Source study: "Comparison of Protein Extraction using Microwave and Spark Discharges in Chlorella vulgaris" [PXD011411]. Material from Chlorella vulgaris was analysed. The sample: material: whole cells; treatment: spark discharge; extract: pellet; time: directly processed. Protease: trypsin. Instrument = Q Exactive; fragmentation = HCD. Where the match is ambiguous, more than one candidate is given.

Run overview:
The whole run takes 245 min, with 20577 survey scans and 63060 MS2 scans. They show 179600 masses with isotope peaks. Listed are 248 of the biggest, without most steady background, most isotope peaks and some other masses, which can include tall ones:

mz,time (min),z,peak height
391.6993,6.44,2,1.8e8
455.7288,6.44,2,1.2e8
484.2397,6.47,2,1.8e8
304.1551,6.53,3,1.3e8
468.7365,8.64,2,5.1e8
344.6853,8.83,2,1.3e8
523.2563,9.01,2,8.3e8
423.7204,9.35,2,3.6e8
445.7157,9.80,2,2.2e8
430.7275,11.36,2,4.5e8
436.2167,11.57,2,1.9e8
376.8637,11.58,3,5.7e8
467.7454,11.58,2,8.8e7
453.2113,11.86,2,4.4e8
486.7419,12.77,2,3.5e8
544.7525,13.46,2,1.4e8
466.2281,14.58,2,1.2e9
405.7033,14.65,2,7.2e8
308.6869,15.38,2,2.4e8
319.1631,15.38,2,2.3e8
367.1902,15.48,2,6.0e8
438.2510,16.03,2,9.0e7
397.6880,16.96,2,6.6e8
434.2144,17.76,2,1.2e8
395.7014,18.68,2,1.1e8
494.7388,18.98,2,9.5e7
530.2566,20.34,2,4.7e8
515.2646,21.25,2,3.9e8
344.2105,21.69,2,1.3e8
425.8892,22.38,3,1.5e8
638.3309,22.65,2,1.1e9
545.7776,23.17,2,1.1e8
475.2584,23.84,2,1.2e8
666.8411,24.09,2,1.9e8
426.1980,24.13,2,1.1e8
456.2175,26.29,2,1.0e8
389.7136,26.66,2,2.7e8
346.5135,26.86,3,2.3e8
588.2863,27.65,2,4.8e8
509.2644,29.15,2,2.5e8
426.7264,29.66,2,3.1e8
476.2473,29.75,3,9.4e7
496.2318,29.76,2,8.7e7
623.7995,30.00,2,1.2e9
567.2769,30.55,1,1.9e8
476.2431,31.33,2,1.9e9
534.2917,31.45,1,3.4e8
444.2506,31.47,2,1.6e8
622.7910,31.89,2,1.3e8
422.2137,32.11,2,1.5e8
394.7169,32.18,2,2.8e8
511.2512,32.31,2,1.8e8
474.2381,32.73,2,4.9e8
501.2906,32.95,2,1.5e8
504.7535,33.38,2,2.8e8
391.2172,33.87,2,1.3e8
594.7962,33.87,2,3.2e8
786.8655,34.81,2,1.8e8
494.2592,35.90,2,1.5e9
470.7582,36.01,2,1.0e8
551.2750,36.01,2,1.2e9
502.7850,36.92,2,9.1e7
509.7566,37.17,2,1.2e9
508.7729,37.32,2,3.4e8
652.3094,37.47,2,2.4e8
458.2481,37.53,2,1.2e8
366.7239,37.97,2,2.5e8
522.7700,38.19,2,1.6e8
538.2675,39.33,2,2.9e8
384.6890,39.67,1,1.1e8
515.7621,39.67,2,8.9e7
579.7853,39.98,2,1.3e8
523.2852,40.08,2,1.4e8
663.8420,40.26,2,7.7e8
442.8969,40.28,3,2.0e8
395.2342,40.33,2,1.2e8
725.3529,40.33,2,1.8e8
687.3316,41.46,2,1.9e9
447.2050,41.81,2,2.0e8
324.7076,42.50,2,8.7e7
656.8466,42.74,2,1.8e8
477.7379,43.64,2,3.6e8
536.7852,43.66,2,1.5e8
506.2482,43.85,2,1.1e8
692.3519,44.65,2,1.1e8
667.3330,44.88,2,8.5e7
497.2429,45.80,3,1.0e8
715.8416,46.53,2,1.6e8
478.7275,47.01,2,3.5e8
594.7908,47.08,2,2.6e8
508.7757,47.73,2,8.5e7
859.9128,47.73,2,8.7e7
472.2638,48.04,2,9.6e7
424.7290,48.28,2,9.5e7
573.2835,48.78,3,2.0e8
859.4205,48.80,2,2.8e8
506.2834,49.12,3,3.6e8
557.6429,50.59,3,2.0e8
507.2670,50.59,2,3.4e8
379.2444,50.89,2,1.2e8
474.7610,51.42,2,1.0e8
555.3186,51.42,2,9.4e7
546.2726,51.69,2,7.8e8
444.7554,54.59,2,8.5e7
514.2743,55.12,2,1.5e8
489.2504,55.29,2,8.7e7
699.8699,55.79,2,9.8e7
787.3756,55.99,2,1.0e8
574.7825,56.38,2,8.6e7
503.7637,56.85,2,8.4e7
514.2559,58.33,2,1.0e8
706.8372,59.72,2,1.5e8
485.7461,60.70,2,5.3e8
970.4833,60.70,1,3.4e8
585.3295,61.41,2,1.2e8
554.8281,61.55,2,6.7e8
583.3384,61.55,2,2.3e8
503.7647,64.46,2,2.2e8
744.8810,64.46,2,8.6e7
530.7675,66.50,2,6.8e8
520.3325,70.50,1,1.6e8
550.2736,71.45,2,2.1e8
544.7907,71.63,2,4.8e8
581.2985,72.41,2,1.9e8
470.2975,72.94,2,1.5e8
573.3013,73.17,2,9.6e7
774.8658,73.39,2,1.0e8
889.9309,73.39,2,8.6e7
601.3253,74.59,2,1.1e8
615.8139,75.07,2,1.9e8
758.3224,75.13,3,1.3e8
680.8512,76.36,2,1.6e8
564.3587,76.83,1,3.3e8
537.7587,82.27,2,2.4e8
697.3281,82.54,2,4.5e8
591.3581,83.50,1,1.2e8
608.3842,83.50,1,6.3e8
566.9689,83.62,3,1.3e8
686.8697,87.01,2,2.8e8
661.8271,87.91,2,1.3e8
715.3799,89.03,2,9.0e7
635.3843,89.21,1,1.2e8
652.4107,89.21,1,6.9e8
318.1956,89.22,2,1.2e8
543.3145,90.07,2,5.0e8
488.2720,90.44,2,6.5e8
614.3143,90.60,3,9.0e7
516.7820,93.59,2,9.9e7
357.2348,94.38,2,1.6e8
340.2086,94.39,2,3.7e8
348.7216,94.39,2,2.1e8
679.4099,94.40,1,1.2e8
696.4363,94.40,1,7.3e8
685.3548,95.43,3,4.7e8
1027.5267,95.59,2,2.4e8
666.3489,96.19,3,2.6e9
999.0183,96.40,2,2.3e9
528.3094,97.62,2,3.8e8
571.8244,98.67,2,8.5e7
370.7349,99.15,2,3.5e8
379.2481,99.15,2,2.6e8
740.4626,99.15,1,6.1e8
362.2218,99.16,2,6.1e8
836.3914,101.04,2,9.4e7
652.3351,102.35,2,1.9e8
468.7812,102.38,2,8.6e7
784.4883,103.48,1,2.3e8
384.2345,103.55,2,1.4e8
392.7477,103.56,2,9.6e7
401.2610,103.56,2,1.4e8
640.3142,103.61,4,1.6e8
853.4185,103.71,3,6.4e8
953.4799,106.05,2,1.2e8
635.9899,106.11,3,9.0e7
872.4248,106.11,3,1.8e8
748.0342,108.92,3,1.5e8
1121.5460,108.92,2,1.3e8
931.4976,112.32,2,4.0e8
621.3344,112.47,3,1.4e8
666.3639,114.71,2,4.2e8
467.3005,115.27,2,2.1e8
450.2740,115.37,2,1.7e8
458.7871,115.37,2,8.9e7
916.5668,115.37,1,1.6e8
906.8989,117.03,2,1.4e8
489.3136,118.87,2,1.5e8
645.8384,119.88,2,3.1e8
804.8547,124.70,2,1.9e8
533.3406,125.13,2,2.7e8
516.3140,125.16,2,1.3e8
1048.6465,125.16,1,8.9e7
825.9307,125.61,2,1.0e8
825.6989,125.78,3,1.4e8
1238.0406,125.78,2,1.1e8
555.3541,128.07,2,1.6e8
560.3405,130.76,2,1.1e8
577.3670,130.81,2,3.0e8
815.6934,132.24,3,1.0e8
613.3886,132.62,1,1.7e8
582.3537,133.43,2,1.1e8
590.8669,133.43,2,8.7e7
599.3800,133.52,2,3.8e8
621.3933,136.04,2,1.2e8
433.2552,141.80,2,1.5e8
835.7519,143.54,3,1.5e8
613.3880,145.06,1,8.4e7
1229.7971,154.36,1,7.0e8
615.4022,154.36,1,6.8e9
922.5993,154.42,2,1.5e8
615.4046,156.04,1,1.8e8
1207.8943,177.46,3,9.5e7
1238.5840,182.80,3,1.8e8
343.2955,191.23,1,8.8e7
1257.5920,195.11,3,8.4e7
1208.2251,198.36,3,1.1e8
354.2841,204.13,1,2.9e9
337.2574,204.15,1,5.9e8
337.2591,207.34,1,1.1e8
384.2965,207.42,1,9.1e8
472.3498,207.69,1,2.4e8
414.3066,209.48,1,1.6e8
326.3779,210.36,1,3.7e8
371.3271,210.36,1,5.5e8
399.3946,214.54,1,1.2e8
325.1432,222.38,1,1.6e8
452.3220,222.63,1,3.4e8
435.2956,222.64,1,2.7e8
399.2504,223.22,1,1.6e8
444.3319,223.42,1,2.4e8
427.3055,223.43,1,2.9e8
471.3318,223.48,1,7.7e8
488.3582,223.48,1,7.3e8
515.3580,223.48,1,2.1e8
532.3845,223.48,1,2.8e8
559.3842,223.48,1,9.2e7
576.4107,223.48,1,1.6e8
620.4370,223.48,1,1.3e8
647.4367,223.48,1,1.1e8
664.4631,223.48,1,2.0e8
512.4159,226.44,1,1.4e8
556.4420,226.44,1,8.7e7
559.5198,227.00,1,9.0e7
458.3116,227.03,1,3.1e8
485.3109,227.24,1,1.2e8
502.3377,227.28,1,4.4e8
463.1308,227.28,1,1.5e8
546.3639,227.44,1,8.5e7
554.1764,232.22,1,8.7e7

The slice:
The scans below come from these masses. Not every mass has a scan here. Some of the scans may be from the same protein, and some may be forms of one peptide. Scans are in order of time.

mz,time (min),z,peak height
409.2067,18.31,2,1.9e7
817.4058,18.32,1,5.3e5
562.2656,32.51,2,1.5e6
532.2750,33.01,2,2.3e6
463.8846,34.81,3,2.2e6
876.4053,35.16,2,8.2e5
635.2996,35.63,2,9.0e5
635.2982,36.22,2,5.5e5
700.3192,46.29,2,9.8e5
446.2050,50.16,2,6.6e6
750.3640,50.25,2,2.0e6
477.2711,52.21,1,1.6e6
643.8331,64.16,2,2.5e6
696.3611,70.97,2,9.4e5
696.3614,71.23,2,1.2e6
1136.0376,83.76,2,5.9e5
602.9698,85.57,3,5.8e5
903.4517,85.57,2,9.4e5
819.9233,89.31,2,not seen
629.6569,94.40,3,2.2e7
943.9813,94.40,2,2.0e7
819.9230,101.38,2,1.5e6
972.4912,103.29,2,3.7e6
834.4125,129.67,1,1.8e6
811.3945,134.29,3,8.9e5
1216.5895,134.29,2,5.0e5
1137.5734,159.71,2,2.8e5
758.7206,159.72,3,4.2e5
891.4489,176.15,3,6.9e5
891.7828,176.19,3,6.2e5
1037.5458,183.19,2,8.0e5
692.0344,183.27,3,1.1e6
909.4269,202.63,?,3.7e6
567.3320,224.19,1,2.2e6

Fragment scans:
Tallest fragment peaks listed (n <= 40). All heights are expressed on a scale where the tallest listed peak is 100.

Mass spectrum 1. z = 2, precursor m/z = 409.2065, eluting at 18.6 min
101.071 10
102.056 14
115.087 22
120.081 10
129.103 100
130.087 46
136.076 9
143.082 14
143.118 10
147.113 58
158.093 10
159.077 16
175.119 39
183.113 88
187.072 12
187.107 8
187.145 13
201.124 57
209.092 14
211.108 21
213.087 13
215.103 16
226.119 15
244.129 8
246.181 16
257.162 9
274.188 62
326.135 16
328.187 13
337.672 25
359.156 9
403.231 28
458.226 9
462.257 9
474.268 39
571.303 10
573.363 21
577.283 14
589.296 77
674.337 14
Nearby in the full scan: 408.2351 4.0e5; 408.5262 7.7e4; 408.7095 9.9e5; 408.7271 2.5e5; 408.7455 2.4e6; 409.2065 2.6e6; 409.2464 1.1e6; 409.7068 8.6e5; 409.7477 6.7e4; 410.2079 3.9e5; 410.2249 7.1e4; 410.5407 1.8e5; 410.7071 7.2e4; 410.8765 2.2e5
Fragment matches: 175.119 -> y1; 274.188 -> y2; 403.231 -> y3; 474.268 -> y4; 589.296 -> y5; 158.093 -> y1-NH3; 257.162 -> y2-NH3; 211.108 -> b2-H2O; 326.135 -> b3-H2O; 102.056 -> a1; 201.124 -> a2
Match: EVDAEVR (95%)

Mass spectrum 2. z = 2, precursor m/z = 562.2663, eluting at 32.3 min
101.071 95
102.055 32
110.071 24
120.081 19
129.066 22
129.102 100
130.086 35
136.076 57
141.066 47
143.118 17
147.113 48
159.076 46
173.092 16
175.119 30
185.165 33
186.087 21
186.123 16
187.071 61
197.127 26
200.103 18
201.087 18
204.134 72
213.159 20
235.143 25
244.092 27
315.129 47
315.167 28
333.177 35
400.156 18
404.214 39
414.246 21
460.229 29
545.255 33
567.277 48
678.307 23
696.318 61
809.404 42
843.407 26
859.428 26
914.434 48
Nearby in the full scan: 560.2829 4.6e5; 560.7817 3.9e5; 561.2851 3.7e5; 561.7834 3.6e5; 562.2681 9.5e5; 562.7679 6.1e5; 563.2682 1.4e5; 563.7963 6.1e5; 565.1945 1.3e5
Fragment matches: 147.113 -> y1; 204.134 -> y2; 333.177 -> y3; 404.214 -> y4; 567.277 -> y5; 696.318 -> y6; 809.404 -> y7; 187.071 -> b2; 315.129 -> b3; 129.102 -> y1-H2O; 130.086 -> y1-NH3; 186.123 -> y2-H2O; 315.167 -> y3-H2O; 678.307 -> y6-H2O; 460.229 -> y8-H2O^2; 159.076 -> a2; 173.092 -> internal AE-CO; 201.087 -> internal AE; 244.092 -> internal DQ; 101.071 -> imm. Q; 102.055 -> imm. E; 136.076 -> imm. Y
Match: ADQIEYAEGK (99%)

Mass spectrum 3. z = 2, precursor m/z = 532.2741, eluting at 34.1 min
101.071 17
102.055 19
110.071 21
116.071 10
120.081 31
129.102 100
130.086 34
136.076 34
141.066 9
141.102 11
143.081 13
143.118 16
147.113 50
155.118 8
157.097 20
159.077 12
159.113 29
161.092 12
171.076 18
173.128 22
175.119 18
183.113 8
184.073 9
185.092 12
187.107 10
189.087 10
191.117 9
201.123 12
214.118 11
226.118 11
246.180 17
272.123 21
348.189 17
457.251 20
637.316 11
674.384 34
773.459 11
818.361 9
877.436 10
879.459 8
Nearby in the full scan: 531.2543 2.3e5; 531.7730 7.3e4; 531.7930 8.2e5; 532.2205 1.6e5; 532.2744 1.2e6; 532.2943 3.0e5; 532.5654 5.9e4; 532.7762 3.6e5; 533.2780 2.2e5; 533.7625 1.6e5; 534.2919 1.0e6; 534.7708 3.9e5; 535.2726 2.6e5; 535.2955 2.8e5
Fragment matches: 147.113 -> y1; 877.436 -> y8; 187.107 -> b2; 129.102 -> y1-H2O; 130.086 -> y1-NH3; 201.123 -> y2-NH3; 159.113 -> a2; 136.076 -> imm. Y
Match: SVYVDNPAAK (40%) / something unlisted (60%)

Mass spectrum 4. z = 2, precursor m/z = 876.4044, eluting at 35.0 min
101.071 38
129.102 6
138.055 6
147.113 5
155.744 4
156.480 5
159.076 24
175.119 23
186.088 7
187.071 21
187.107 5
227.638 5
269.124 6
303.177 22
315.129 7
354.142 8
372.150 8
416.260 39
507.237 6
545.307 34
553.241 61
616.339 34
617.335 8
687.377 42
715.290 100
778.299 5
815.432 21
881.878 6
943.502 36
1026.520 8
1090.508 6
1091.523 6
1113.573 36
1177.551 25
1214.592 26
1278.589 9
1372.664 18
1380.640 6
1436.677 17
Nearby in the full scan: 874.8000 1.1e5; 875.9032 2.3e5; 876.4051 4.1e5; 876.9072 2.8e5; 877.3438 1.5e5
Fragment matches: -
Match: no confident match

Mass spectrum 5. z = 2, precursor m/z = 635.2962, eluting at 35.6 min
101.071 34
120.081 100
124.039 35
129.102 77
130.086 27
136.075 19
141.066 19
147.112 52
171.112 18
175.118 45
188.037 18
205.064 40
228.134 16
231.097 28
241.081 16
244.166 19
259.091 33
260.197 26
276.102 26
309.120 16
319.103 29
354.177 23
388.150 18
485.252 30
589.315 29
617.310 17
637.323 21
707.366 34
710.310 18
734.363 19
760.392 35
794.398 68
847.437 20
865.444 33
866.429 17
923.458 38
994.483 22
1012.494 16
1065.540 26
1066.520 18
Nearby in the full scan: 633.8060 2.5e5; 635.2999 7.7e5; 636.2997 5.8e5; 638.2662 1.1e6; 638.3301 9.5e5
Fragment matches: 175.118 -> y1; 760.392 -> y6; 923.458 -> y7; 994.483 -> y8; 1065.540 -> y9; 205.064 -> b2; 276.102 -> b3; 141.066 -> b2-CH4SO; 101.071 -> imm. Q; 136.075 -> imm. Y
Match: GM(ox)AAYSELQQR (99%)

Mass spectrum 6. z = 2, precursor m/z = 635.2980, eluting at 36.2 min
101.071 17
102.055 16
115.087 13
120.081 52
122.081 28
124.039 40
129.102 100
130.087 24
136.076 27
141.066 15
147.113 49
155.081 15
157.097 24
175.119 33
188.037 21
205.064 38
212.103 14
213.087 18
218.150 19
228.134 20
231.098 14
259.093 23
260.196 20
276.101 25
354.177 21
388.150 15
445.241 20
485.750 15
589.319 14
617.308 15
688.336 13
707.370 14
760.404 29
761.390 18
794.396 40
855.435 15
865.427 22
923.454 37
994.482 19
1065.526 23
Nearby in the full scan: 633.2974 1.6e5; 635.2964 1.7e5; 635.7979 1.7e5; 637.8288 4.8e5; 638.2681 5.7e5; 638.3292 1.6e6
The same precursor as scan 5. The peaks in common include scan 5's b2, b3, y1, y6, y7, y8 and y9.
Fragment matches: 175.119 -> y1; 760.404 -> y6; 923.454 -> y7; 994.482 -> y8; 1065.526 -> y9; 205.064 -> b2; 276.101 -> b3; 141.066 -> b2-CH4SO; 212.103 -> b3-CH4SO; 101.071 -> imm. Q; 102.055 -> imm. E; 136.076 -> imm. Y
Match: GM(ox)AAYSELQQR (99%)

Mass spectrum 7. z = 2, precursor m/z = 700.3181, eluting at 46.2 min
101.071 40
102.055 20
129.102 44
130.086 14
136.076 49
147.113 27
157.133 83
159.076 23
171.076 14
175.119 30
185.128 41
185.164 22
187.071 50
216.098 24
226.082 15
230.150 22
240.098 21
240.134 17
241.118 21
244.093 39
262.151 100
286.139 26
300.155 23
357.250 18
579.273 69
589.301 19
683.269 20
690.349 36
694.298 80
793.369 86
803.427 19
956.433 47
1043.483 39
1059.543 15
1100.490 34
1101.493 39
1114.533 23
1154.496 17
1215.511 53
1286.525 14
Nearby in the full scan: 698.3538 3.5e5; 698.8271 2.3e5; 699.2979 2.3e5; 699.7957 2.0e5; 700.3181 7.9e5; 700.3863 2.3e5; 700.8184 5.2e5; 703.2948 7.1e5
Fragment matches: 175.119 -> y1; 262.151 -> y2; 579.273 -> y5; 694.298 -> y6; 793.369 -> y7; 956.433 -> y8; 1100.490 -> y10; 1215.511 -> y11; 185.128 -> b2; 300.155 -> b3; 157.133 -> a2; 159.076 -> internal AD-CO; 187.071 -> internal AD; 244.093 -> internal ADG; 136.076 -> imm. Y; 1101.493 -> y10+i
Match: LADGSYVDTTDSR (99%)

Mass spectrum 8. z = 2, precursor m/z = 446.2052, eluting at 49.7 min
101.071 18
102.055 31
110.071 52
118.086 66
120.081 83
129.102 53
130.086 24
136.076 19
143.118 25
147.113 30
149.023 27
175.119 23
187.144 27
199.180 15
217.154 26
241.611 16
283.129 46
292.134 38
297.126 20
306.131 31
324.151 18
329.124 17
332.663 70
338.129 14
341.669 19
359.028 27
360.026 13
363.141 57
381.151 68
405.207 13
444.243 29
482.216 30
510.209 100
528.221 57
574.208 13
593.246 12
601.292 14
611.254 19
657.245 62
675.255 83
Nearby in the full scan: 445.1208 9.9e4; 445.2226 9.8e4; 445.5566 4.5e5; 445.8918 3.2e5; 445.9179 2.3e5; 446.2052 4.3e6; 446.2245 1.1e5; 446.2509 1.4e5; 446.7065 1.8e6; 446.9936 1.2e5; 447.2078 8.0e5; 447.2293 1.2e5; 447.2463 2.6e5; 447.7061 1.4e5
Fragment matches: 118.086 -> y1; 217.154 -> y2; 381.151 -> b3; 528.221 -> b4; 675.255 -> b5; 338.129 -> b5^2; 363.141 -> b3-H2O; 510.209 -> b4-H2O; 611.254 -> b5-CH4SO; 657.245 -> b5-H2O; 329.124 -> b5-H2O^2; 102.055 -> a1; 110.071 -> imm. H; 120.081 -> imm. F
Match: ENHFM(ox)VV (98%)

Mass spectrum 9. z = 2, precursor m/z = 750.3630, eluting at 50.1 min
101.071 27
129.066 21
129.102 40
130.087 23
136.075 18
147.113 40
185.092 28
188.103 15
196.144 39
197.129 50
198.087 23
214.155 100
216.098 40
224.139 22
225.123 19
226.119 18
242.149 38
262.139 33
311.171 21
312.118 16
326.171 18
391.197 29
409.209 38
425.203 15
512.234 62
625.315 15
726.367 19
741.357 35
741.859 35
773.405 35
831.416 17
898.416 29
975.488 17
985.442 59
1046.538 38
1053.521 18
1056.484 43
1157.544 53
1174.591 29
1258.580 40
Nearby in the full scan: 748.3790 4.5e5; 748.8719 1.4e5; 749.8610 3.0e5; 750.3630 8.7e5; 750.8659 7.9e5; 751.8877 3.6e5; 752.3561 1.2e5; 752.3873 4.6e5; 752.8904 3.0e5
Fragment matches: 147.113 -> y1; 262.139 -> y2; 425.203 -> y3; 512.234 -> y4; 625.315 -> y5; 726.367 -> y6; 898.416 -> y8; 985.442 -> y9; 1056.484 -> y10; 1258.580 -> y12; 242.149 -> b2; 129.102 -> y1-H2O; 130.087 -> y1-NH3; 224.139 -> b2-H2O; 225.123 -> b2-NH3; 326.171 -> b3-NH3; 101.071 -> a1; 214.155 -> a2; 741.357 -> p-H2O^2; 198.087 -> internal ASG-H2O; 216.098 -> internal ASG; 136.075 -> imm. Y; 741.859 -> p-H2O^2+i
Match: QLTTASGDTISYDK (99%)

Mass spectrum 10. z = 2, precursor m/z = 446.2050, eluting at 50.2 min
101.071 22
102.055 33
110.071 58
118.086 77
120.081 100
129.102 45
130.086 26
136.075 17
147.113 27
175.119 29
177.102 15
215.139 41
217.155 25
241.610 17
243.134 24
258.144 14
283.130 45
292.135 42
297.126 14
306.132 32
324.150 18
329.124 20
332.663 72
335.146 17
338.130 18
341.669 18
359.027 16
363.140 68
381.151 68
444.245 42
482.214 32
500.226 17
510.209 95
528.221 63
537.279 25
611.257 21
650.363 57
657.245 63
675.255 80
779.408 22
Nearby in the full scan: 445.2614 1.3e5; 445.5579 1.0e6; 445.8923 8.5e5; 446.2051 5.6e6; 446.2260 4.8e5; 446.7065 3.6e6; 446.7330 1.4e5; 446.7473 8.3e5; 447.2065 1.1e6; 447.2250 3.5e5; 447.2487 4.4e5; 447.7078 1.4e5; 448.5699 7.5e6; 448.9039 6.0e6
Same precursor as scan 8. Recurring here: that scan's b3, b4, b5, b5^2, y1 and y2.
Fragment matches: 118.086 -> y1; 217.155 -> y2; 381.151 -> b3; 528.221 -> b4; 675.255 -> b5; 338.130 -> b5^2; 363.140 -> b3-H2O; 510.209 -> b4-H2O; 611.257 -> b5-CH4SO; 657.245 -> b5-H2O; 329.124 -> b5-H2O^2; 102.055 -> a1; 500.226 -> a4; 110.071 -> imm. H; 120.081 -> imm. F
Match: ENHFM(ox)VV (95%)

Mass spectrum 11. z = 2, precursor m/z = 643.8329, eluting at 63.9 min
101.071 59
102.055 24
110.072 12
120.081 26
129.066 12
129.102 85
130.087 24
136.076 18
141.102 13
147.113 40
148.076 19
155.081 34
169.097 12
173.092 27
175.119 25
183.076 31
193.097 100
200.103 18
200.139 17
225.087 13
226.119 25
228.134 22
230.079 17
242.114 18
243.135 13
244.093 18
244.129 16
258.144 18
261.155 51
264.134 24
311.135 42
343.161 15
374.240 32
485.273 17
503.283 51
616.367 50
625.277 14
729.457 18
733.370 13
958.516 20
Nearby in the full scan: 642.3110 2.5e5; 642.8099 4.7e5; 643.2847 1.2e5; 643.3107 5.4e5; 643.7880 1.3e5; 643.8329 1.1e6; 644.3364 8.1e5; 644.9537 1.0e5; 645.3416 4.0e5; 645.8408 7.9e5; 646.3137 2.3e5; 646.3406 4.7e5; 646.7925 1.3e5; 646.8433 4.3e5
Fragment matches: 147.113 -> y1; 261.155 -> y2; 374.240 -> y3; 503.283 -> y4; 616.367 -> y5; 729.457 -> y6; 958.516 -> y8; 129.102 -> y1-H2O; 130.087 -> y1-NH3; 244.129 -> y2-NH3; 485.273 -> y4-H2O; 183.076 -> b2-H2O; 311.135 -> b3-H2O; 102.055 -> a1; 173.092 -> a2; 200.103 -> internal AQ; 200.139 -> internal NI-CO; 228.134 -> internal NI; 230.079 -> internal DN; 243.135 -> internal IE; 244.093 -> internal QD; 343.161 -> internal DNI; 101.071 -> imm. Q
Match: EAQDNIIELNK (99%)

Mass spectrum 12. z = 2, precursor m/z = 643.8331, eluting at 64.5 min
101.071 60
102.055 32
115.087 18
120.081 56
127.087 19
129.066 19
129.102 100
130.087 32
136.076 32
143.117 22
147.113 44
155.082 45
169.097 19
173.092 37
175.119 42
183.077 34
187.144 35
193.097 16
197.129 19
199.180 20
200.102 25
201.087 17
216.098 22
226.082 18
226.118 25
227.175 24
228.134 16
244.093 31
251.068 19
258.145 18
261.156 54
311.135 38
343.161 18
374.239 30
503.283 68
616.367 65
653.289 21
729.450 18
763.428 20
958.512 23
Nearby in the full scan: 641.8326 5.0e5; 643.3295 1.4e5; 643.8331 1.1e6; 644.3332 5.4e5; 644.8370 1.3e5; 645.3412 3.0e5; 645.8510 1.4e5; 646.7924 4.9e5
The same precursor as scan 11. Recurring here: that scan's y1, y2, y3, y4, y5, y6 and y8.
Fragment matches: 147.113 -> y1; 261.156 -> y2; 374.239 -> y3; 503.283 -> y4; 616.367 -> y5; 729.450 -> y6; 958.512 -> y8; 201.087 -> b2; 129.102 -> y1-H2O; 130.087 -> y1-NH3; 183.077 -> b2-H2O; 311.135 -> b3-H2O; 653.289 -> b6-H2O; 102.055 -> a1; 173.092 -> a2; 199.180 -> internal II-CO; 200.102 -> internal AQ; 216.098 -> internal QD-CO; 227.175 -> internal II; 228.134 -> internal NI; 244.093 -> internal QD; 343.161 -> internal DNI; 101.071 -> imm. Q
Match: EAQDNIIELNK (99%)

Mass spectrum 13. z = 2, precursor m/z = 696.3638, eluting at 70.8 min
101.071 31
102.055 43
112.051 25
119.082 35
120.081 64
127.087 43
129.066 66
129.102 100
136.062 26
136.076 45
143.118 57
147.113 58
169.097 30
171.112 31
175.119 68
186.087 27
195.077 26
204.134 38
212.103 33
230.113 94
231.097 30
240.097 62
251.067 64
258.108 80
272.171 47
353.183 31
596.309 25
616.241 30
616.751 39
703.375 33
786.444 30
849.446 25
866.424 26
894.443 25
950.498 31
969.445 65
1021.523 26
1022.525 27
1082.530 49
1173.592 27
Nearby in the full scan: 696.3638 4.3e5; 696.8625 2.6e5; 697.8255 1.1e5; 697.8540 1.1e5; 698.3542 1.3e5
Fragment matches: 147.113 -> y1; 204.134 -> y2; 849.446 -> y7; 950.498 -> y8; 1021.523 -> y9; 258.108 -> b2; 129.102 -> y1-H2O; 240.097 -> b2-H2O; 353.183 -> b3-H2O; 102.055 -> a1; 230.113 -> a2; 101.071 -> imm. Q; 120.081 -> imm. F; 1022.525 -> y9+i
Match: EQIATFQQELGK (99%)

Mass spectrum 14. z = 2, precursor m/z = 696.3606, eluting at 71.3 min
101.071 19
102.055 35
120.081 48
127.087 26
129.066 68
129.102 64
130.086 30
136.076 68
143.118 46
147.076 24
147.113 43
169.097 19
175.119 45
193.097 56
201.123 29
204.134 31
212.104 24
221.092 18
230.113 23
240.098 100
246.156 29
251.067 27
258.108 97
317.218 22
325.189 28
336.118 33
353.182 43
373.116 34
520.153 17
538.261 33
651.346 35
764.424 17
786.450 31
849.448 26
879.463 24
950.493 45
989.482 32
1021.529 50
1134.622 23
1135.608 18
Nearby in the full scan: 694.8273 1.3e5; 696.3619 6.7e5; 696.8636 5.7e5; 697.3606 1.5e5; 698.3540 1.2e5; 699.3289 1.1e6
The same precursor as scan 13. The peaks in common include that scan's b2, y1, y2, y7, y8 and y9.
Fragment matches: 147.113 -> y1; 204.134 -> y2; 317.218 -> y3; 849.448 -> y7; 950.493 -> y8; 1021.529 -> y9; 1134.622 -> y10; 258.108 -> b2; 129.102 -> y1-H2O; 130.086 -> y1-NH3; 240.098 -> b2-H2O; 353.182 -> b3-H2O; 102.055 -> a1; 230.113 -> a2; 101.071 -> imm. Q; 120.081 -> imm. F
Match: EQIATFQQELGK (99%)

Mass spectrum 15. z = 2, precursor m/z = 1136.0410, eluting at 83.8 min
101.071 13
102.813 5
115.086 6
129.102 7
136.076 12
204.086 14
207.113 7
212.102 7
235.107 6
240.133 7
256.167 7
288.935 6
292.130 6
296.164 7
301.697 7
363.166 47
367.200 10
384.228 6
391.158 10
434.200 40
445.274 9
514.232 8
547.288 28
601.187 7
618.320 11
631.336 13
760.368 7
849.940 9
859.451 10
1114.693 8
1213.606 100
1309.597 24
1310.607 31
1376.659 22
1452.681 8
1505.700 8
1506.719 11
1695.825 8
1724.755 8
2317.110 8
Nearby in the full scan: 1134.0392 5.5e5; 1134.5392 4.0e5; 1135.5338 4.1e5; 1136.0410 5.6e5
Fragment matches: -
Match: no reliable match

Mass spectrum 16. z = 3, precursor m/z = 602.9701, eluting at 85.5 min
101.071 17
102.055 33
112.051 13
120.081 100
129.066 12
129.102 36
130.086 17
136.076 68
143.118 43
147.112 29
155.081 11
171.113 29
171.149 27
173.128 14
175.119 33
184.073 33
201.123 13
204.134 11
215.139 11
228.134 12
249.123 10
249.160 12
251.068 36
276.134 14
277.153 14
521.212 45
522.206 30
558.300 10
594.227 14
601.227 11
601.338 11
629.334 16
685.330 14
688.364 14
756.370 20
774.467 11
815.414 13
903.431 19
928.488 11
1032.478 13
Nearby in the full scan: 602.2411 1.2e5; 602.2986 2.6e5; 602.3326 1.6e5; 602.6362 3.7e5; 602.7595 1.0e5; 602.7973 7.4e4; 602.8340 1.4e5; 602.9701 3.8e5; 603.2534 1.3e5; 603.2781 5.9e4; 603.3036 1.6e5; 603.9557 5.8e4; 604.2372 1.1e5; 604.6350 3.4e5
Fragment matches: 147.112 -> y1; 129.102 -> y1-H2O; 130.086 -> y1-NH3; 171.149 -> a2; 102.055 -> imm. E; 120.081 -> imm. F
Match: VVGAFLEGGSDEENAAIK selected as M+1 (60%) / something unlisted (40%)

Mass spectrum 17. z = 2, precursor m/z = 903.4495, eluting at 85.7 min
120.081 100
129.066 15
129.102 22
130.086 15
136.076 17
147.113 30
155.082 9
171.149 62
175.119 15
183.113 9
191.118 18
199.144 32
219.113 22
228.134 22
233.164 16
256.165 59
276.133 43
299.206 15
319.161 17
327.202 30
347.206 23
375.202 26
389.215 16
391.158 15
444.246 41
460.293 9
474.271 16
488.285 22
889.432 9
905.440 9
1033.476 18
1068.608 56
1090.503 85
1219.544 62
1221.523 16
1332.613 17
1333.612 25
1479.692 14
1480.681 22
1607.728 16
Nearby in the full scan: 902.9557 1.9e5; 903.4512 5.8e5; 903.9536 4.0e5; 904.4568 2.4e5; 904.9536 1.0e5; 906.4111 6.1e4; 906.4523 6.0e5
Fragment matches: 147.113 -> y1; 889.432 -> y8; 1033.476 -> y10; 1090.503 -> y11; 1219.544 -> y12; 1332.613 -> y13; 1479.692 -> y14; 199.144 -> b2; 256.165 -> b3; 327.202 -> b4; 474.271 -> b5; 129.102 -> y1-H2O; 130.086 -> y1-NH3; 171.149 -> a2; 299.206 -> a4; 129.066 -> internal GA; 191.118 -> internal AF-CO; 219.113 -> internal AF; 228.134 -> internal VGA; 276.133 -> internal GAF; 375.202 -> internal VGAF; 389.215 -> internal GAFL; 120.081 -> imm. F; 1333.612 -> y13+i
Match: VVGAFLEGGSDEENAAIK (99%)

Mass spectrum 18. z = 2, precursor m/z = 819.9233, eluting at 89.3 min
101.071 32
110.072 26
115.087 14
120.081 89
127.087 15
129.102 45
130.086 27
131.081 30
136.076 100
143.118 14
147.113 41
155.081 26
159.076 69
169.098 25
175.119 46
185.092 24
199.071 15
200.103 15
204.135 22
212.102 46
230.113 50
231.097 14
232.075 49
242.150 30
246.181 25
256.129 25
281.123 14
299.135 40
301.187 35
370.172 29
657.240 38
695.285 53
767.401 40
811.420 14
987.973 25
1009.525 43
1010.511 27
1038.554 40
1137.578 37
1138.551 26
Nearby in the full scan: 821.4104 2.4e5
Fragment matches: 147.113 -> y1; 246.181 -> y2; 1009.525 -> y9; 1137.578 -> y10; 159.076 -> b2; 230.113 -> b3; 129.102 -> y1-H2O; 130.086 -> y1-NH3; 212.102 -> b3-H2O; 299.135 -> b4-H2O; 370.172 -> b5-H2O; 131.081 -> a2; 242.150 -> internal LQ; 101.071 -> imm. Q; 120.081 -> imm. F
Match: SAASALQFEDVTTAVK selected as M+1 (90%)

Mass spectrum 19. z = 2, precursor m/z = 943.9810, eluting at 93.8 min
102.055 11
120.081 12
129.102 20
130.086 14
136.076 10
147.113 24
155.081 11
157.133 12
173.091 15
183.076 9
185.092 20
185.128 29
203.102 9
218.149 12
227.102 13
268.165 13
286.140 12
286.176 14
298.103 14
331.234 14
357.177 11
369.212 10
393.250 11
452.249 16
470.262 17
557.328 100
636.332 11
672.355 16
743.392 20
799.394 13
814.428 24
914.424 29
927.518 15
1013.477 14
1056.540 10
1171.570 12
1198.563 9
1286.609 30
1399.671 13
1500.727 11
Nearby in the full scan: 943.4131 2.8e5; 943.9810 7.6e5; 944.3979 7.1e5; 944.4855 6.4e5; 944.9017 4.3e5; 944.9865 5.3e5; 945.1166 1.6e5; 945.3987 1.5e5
Fragment matches: 147.113 -> y1; 218.149 -> y2; 331.234 -> y3; 557.328 -> y5; 672.355 -> y6; 743.392 -> y7; 814.428 -> y8; 927.518 -> y9; 1286.609 -> y12; 1500.727 -> y14; 185.128 -> b2; 286.176 -> b3; 129.102 -> y1-H2O; 130.086 -> y1-NH3; 268.165 -> b3-H2O; 369.212 -> b4-H2O; 470.262 -> b5-H2O; 157.133 -> a2; 155.081 -> internal AT-H2O; 173.091 -> internal AT; 185.092 -> internal TT-H2O; 203.102 -> internal TT; 227.102 -> internal PE; 102.055 -> imm. E
Match: IATTTIDDELAADPELAK (99%)
Probable second peptide in the scan: EADSDGDGQVDYNEFVK [z=2] - 393.250 -> y3; 636.332 -> y5; 799.394 -> y6; 914.424 -> y7

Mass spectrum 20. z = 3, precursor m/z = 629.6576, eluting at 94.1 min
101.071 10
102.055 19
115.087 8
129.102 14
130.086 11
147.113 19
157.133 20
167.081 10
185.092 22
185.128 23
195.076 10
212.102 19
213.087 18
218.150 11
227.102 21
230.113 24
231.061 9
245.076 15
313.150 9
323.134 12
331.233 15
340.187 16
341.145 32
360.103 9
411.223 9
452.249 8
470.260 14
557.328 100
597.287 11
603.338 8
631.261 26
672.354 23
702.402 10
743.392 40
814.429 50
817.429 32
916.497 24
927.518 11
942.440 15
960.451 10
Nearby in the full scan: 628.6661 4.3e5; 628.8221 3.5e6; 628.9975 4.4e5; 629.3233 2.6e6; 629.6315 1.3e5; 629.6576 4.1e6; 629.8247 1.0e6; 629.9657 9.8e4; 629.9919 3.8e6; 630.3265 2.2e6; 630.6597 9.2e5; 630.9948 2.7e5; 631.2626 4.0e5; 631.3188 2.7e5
Same neutral mass as scan 19, at another charge and at about the same time. The peaks in common include scan 19's y1, y2, y3, y5, y6, y7, y8 and y9.
Fragment matches: 147.113 -> y1; 218.150 -> y2; 331.233 -> y3; 557.328 -> y5; 672.354 -> y6; 743.392 -> y7; 814.429 -> y8; 927.518 -> y9; 185.128 -> b2; 960.451 -> b9; 129.102 -> y1-H2O; 130.086 -> y1-NH3; 470.260 -> b5-H2O; 942.440 -> b9-H2O; 157.133 -> a2; 185.092 -> internal DP-CO; 213.087 -> internal DP; 227.102 -> internal PE; 231.061 -> internal DD; 245.076 -> internal DE; 340.187 -> internal PEL; 360.103 -> internal DDE; 411.223 -> internal PELA; 102.055 -> imm. E
Match: IATTTIDDELAADPELAK (99%)

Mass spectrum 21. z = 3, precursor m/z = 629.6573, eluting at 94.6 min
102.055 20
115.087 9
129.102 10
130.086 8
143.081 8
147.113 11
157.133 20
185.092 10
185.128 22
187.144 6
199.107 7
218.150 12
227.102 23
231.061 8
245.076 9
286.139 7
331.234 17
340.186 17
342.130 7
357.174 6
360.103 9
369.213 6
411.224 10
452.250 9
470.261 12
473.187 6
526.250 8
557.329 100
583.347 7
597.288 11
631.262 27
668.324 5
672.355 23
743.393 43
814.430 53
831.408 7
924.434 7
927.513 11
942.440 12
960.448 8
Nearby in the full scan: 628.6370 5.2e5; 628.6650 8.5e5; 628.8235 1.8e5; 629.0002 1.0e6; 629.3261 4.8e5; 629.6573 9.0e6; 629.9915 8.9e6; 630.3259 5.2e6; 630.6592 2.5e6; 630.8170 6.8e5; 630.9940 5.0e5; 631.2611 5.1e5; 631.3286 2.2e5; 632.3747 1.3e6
The same precursor as scan 20. Recurring here: that scan's y1, y2, y3, y5, y6, y7, y8 and y9.
Fragment matches: 147.113 -> y1; 218.150 -> y2; 331.234 -> y3; 557.329 -> y5; 672.355 -> y6; 743.393 -> y7; 814.430 -> y8; 927.513 -> y9; 185.128 -> b2; 831.408 -> b8; 960.448 -> b9; 129.102 -> y1-H2O; 130.086 -> y1-NH3; 369.213 -> b4-H2O; 470.261 -> b5-H2O; 583.347 -> b6-H2O; 942.440 -> b9-H2O; 157.133 -> a2; 115.087 -> internal AA-CO; 143.081 -> internal AA; 199.107 -> internal PE-CO; 227.102 -> internal PE; 231.061 -> internal DD; 245.076 -> internal DE; 340.186 -> internal PEL; 342.130 -> internal DPE; 360.103 -> internal DDE; 411.224 -> internal PELA; 473.187 -> internal IDDE; 102.055 -> imm. E
Match: IATTTIDDELAADPELAK (99%)

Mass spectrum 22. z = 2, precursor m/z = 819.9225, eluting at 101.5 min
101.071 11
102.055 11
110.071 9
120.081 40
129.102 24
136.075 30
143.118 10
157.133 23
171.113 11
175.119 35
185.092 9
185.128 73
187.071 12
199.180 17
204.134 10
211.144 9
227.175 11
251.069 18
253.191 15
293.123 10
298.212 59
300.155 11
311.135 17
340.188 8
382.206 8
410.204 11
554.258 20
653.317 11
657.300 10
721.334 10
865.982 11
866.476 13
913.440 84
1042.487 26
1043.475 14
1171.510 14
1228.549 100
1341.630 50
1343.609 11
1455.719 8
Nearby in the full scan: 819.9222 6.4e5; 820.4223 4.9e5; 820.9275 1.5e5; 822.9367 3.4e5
Fragment matches: 175.119 -> y1; 554.258 -> y4; 913.440 -> y7; 1042.487 -> y8; 1228.549 -> y10; 1341.630 -> y11; 185.128 -> b2; 298.212 -> b3; 157.133 -> a2; 143.118 -> internal LG-CO; 171.113 -> internal LG; 187.071 -> internal GE; 199.180 -> internal IL-CO; 227.175 -> internal IL; 300.155 -> internal LGE; 102.055 -> imm. E; 136.075 -> imm. Y
Match: LAILGEEPYVSYER (99%)

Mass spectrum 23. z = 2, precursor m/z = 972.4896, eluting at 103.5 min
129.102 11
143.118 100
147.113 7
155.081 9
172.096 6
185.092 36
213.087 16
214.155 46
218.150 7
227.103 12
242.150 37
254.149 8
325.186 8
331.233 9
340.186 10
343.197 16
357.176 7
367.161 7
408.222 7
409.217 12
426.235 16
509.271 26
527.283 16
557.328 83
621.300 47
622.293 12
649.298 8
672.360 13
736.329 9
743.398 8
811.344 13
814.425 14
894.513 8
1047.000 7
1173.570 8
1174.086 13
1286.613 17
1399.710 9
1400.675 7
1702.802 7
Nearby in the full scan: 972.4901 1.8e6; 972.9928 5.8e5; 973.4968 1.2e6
Compared with scan 20, the neutral mass is about 57.01 Da heavier. Shared peaks include scan 20's y1, y2, y3, y5, y6, y7 and y8.
Fragment matches: 147.113 -> y1; 218.150 -> y2; 331.233 -> y3; 557.328 -> y5; 672.360 -> y6; 743.398 -> y7; 814.425 -> y8; 1286.613 -> y12; 1399.710 -> y13; 242.150 -> b2; 343.197 -> b3; 129.102 -> y1-H2O; 325.186 -> b3-H2O; 426.235 -> b4-H2O; 527.283 -> b5-H2O; 143.118 -> a1; 214.155 -> a2; 185.092 -> internal DP-CO; 213.087 -> internal DP; 227.103 -> internal PE; 340.186 -> internal PEL
Match: (cam)-IATTTIDDELAADPELAK (70%) / something unlisted (30%)

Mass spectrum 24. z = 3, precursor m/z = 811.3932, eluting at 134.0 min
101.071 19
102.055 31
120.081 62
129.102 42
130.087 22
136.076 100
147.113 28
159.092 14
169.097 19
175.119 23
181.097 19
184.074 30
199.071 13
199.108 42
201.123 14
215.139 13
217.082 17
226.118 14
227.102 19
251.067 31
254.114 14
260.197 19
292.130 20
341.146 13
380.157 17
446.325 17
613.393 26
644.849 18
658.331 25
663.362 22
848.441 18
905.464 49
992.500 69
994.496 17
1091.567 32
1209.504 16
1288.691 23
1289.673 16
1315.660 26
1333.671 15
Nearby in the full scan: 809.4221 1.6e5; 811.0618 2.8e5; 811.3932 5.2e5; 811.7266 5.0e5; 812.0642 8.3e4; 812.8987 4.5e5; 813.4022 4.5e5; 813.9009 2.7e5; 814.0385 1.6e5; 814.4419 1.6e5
Fragment matches: 147.113 -> y1; 260.197 -> y2; 663.362 -> y7; 848.441 -> y9; 905.464 -> y10; 992.500 -> y11; 1091.567 -> y12; 1333.671 -> y14; 129.102 -> y1-H2O; 130.087 -> y1-NH3; 1315.660 -> y14-H2O; 341.146 -> b4-H2O; 1209.504 -> b12-H2O; 102.055 -> a1; 199.071 -> internal SE-H2O; 217.082 -> internal SE; 101.071 -> imm. Q; 120.081 -> imm. F; 136.076 -> imm. Y
Match: EAGTGYFDAVSEIVSGGQSSTGALK selected as M+1 (90%)

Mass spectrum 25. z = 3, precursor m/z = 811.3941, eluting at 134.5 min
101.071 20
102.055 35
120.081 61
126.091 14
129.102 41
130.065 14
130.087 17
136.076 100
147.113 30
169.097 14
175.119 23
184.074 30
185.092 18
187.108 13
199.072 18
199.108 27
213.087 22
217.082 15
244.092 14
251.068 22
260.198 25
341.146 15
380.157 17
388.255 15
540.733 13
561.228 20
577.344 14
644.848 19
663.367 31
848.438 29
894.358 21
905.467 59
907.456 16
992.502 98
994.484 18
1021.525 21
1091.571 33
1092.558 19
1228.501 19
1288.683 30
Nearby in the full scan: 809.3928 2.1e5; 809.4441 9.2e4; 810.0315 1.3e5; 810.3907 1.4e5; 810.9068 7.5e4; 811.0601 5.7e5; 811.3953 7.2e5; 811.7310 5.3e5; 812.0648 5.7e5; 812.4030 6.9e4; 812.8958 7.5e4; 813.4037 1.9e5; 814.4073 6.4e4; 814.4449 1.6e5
Fragment matches: 147.113 -> y1; 260.198 -> y2; 388.255 -> y4; 663.367 -> y7; 905.467 -> y10; 992.502 -> y11; 1091.571 -> y12; 129.102 -> y1-H2O; 130.087 -> y1-NH3; 341.146 -> b4-H2O; 561.228 -> b6-H2O; 894.358 -> b9-H2O; 102.055 -> a1; 169.097 -> internal VS-H2O; 187.108 -> internal VS; 199.072 -> internal SE-H2O; 217.082 -> internal SE; 101.071 -> imm. Q; 120.081 -> imm. F; 136.076 -> imm. Y
Match: EAGTGYFDAVSEIVSGGQSSTGALK selected as M+1 (90%)

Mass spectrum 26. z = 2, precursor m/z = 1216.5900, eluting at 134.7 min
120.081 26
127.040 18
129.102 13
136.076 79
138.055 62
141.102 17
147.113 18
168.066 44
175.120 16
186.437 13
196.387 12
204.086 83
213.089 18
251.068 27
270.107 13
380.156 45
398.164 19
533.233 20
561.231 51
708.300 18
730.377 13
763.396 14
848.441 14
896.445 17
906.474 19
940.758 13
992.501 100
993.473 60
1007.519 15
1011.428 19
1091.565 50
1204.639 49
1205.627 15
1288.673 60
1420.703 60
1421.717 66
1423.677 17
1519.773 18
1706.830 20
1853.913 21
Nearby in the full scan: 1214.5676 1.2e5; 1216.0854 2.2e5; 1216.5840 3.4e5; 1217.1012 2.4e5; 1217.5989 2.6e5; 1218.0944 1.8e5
Fragment matches: 147.113 -> y1; 848.441 -> y9; 992.501 -> y11; 1091.565 -> y12; 1204.639 -> y13; 1420.703 -> y15; 1519.773 -> y16; 1011.428 -> b10; 129.102 -> y1-H2O; 398.164 -> b5-H2O; 561.231 -> b6-H2O; 708.300 -> b7-H2O; 120.081 -> imm. F; 136.076 -> imm. Y; 1421.717 -> y15+i
Match: EAGTGYFDAVSEIVSGGQSSTGALK selected as M+1 (90%)

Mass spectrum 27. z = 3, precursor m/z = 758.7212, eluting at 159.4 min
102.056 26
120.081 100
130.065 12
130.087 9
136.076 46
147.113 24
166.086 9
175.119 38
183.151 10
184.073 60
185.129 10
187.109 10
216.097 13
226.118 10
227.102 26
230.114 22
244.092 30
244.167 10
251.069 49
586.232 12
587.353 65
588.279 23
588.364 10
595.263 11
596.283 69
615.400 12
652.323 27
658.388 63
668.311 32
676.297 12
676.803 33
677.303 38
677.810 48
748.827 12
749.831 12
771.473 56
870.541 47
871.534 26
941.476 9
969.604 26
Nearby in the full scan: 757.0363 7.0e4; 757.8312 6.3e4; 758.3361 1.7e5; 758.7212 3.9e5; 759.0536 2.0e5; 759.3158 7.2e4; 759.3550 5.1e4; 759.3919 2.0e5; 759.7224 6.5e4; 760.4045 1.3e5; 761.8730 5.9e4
Fragment matches: 175.119 -> y1; 587.353 -> y5; 658.388 -> y6; 771.473 -> y7; 870.541 -> y8; 969.604 -> y9; 230.114 -> b2; 102.056 -> imm. E
Match: TQDDEVGDGTTSVVVLAGELLR (90%)

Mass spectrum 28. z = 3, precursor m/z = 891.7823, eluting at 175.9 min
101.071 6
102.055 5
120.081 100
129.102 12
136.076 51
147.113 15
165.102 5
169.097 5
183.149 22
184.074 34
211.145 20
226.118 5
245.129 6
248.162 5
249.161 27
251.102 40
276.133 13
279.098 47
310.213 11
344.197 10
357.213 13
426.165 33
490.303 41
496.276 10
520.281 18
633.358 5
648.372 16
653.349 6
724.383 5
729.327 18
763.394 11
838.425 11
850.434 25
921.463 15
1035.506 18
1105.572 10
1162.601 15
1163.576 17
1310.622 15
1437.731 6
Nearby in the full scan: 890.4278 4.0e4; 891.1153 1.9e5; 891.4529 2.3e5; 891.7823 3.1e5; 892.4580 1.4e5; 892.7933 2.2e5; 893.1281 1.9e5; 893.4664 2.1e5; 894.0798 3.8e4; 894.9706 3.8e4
Fragment matches: 147.113 -> y1; 248.162 -> y2; 653.349 -> y5; 724.383 -> y6; 838.425 -> y7; 1162.601 -> y11; 1437.731 -> y14; 279.098 -> b2; 426.165 -> b3; 1105.572 -> b10; 129.102 -> y1-H2O; 251.102 -> a2; 183.149 -> internal LP-CO; 211.145 -> internal LP; 276.133 -> internal AGF; 310.213 -> internal PIV; 496.276 -> internal PIVAD; 102.055 -> imm. E; 120.081 -> imm. F; 136.076 -> imm. Y
Match: DYFLPIVADAEAGFGGPLNAYELTK selected as M+2 (90%)

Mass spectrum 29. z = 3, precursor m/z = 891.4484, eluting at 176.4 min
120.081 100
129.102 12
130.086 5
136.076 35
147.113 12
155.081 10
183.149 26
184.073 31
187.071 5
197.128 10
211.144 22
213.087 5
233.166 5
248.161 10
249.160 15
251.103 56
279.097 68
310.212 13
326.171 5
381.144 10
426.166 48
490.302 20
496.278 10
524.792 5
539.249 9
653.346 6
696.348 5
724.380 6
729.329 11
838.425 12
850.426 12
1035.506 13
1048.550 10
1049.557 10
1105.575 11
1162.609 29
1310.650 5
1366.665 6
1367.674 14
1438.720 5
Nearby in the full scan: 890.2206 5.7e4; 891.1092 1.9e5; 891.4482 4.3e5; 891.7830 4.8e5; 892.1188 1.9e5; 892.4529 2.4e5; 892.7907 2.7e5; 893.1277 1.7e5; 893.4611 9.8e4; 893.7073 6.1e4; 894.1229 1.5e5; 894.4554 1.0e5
Fragment matches: 147.113 -> y1; 248.161 -> y2; 653.346 -> y5; 724.380 -> y6; 838.425 -> y7; 1048.550 -> y9; 524.792 -> y9^2; 1162.609 -> y11; 279.097 -> b2; 426.166 -> b3; 539.249 -> b4; 1105.575 -> b10; 129.102 -> y1-H2O; 130.086 -> y1-NH3; 251.103 -> a2; 155.081 -> internal GP; 183.149 -> internal LP-CO; 187.071 -> internal AD; 211.144 -> internal LP; 310.212 -> internal PIV; 496.278 -> internal PIVAD; 120.081 -> imm. F; 136.076 -> imm. Y; 1049.557 -> y9+i
Match: DYFLPIVADAEAGFGGPLNAYELTK selected as M+1 (90%)

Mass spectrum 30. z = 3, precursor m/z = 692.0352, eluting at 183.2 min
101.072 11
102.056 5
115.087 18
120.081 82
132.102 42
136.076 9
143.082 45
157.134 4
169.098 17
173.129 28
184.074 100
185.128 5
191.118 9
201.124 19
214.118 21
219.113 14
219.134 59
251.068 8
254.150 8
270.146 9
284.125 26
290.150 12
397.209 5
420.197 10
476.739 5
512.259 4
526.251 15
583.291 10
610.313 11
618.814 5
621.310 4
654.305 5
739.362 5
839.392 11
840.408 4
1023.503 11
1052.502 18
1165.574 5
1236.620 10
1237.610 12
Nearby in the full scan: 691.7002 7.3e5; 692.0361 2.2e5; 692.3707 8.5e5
Fragment matches: 132.102 -> y1; 219.134 -> y2; 143.082 -> b2; 214.118 -> b3; 610.313 -> b7; 739.362 -> b8; 1052.502 -> b11; 1165.574 -> b12; 1236.620 -> b13; 201.124 -> y2-H2O; 115.087 -> a2; 157.134 -> internal LA-CO; 169.098 -> internal AP; 185.128 -> internal LA; 191.118 -> internal AF-CO; 219.113 -> internal AF; 284.125 -> internal PAD; 290.150 -> internal AFA; 397.209 -> internal PADL; 526.251 -> internal PADLE; 654.305 -> internal PADLEQ; 101.072 -> imm. Q; 102.056 -> imm. E; 120.081 -> imm. F
Match: AAAPADLEQQGLAFALSSLSL selected as M+1 (90%)

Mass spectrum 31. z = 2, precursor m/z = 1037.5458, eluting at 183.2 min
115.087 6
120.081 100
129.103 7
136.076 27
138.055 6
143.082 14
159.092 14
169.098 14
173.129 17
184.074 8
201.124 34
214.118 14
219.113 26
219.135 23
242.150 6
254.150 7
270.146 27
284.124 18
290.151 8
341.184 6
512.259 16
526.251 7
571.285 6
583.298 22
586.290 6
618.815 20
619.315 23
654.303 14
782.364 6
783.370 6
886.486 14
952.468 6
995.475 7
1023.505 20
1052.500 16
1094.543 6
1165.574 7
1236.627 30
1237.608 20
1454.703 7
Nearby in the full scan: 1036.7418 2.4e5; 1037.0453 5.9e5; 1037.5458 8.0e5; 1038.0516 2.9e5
Fragment matches: 219.135 -> y2; 143.082 -> b2; 214.118 -> b3; 995.475 -> b10; 1052.500 -> b11; 1165.574 -> b12; 1236.627 -> b13; 1454.703 -> b15; 201.124 -> y2-H2O; 115.087 -> a2; 169.098 -> internal AP; 219.113 -> internal AF; 242.150 -> internal GLA; 284.124 -> internal PAD; 290.151 -> internal AFA; 526.251 -> internal PADLE; 120.081 -> imm. F
Match: AAAPADLEQQGLAFALSSLSL selected as M+1 (90%)

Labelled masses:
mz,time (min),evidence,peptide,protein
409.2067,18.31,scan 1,EVDAEVR,"ATP synthase subunit d, mitochondrial (A0A9D4TZU9)"
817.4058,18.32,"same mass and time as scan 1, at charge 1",EVDAEVR,"ATP synthase subunit d, mitochondrial (A0A9D4TZU9)"
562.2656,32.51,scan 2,ADQIEYAEGK,isocitrate lyase (A0A9D4TLZ2)
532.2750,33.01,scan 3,SVYVDNPAAK (only a guess),"CCT-beta (A0A9D4YU03), if the peptide is right"
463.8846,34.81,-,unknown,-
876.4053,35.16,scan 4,unknown,-
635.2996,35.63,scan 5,GM(ox)AAYSELQQR,isocitrate lyase (A0A9D4TLZ2)
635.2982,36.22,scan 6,GM(ox)AAYSELQQR,isocitrate lyase (A0A9D4TLZ2)
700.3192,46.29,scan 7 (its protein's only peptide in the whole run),LADGSYVDTTDSR,Uncharacterized protein (A0A9D4TMU8) (rests on one peptide)
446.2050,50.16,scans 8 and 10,ENHFM(ox)VV,"ATP synthase subunit d, mitochondrial (A0A9D4TZU9)"
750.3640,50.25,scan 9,QLTTASGDTISYDK,monodehydroascorbate reductase (NADH) (A0A9D4Z199)
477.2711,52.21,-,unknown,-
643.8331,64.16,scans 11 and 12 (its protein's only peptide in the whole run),EAQDNIIELNK,Carbohydrate binding module family 25 domain-containing protein (A0A9D4YZR2) (rests on one peptide)
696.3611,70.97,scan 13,EQIATFQQELGK,isocitrate lyase (A0A9D4TLZ2)
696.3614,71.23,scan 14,EQIATFQQELGK,isocitrate lyase (A0A9D4TLZ2)
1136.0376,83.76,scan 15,unknown,-
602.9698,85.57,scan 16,VVGAFLEGGSDEENAAIK selected as M+1 (uncertain),"monodehydroascorbate reductase (NADH) (A0A9D4Z199), if the peptide is right"
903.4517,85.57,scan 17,VVGAFLEGGSDEENAAIK,monodehydroascorbate reductase (NADH) (A0A9D4Z199)
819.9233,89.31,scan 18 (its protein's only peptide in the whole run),SAASALQFEDVTTAVK selected as M+1,Uncharacterized protein (A0A9D4TMU8) (rests on one peptide)
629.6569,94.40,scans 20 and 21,IATTTIDDELAADPELAK,"ATP synthase subunit d, mitochondrial (A0A9D4TZU9)"
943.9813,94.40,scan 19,IATTTIDDELAADPELAK,"ATP synthase subunit d, mitochondrial (A0A9D4TZU9)"
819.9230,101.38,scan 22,LAILGEEPYVSYER,monodehydroascorbate reductase (NADH) (A0A9D4Z199)
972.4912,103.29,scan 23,(cam)-IATTTIDDELAADPELAK (uncertain),"ATP synthase subunit d, mitochondrial (A0A9D4TZU9), if the peptide is right"
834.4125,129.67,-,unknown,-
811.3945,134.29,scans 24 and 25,EAGTGYFDAVSEIVSGGQSSTGALK selected as M+1,isocitrate lyase (A0A9D4TLZ2)
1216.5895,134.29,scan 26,EAGTGYFDAVSEIVSGGQSSTGALK selected as M+1,isocitrate lyase (A0A9D4TLZ2)
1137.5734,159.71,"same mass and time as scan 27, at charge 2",TQDDEVGDGTTSVVVLAGELLR,CCT-beta (A0A9D4YU03)
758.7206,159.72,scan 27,TQDDEVGDGTTSVVVLAGELLR,CCT-beta (A0A9D4YU03)
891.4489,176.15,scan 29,DYFLPIVADAEAGFGGPLNAYELTK selected as M+1,isocitrate lyase (A0A9D4TLZ2)
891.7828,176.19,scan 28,DYFLPIVADAEAGFGGPLNAYELTK selected as M+2,isocitrate lyase (A0A9D4TLZ2)
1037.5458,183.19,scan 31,AAAPADLEQQGLAFALSSLSL selected as M+1,monodehydroascorbate reductase (NADH) (A0A9D4Z199)
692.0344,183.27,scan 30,AAAPADLEQQGLAFALSSLSL selected as M+1,monodehydroascorbate reductase (NADH) (A0A9D4Z199)
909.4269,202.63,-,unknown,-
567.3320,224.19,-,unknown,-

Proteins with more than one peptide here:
- Scans 1, 8, 10, 19, 20 and 21: 3 peptides of ATP synthase subunit d, mitochondrial (D9Q98_000865, A0A9D4TZU9). These scans cover residues 152-183 of its 183 residues. Scan 23 may belong here too.
- Scans 2, 5, 6, 13, 14, 24, 25, 26, 28 and 29: 5 peptides of isocitrate lyase (D9Q98_005380, A0A9D4TLZ2). These scans cover residues 449-458, 462-486, 644-655, 686-696 and 713-737 of its 745 residues.
- Scans 7 and 18: 2 peptides of Uncharacterized protein (D9Q98_010141, A0A9D4TMU8). These scans cover residues 367-379 and 491-506 of its 519 residues.
- Scans 9, 17, 22, 30 and 31: 4 peptides of monodehydroascorbate reductase (NADH) (D9Q98_000057, A0A9D4Z199). These scans cover residues 33-46, 103-116, 387-404 and 411-431 of its 431 residues. Scan 16 may belong here too.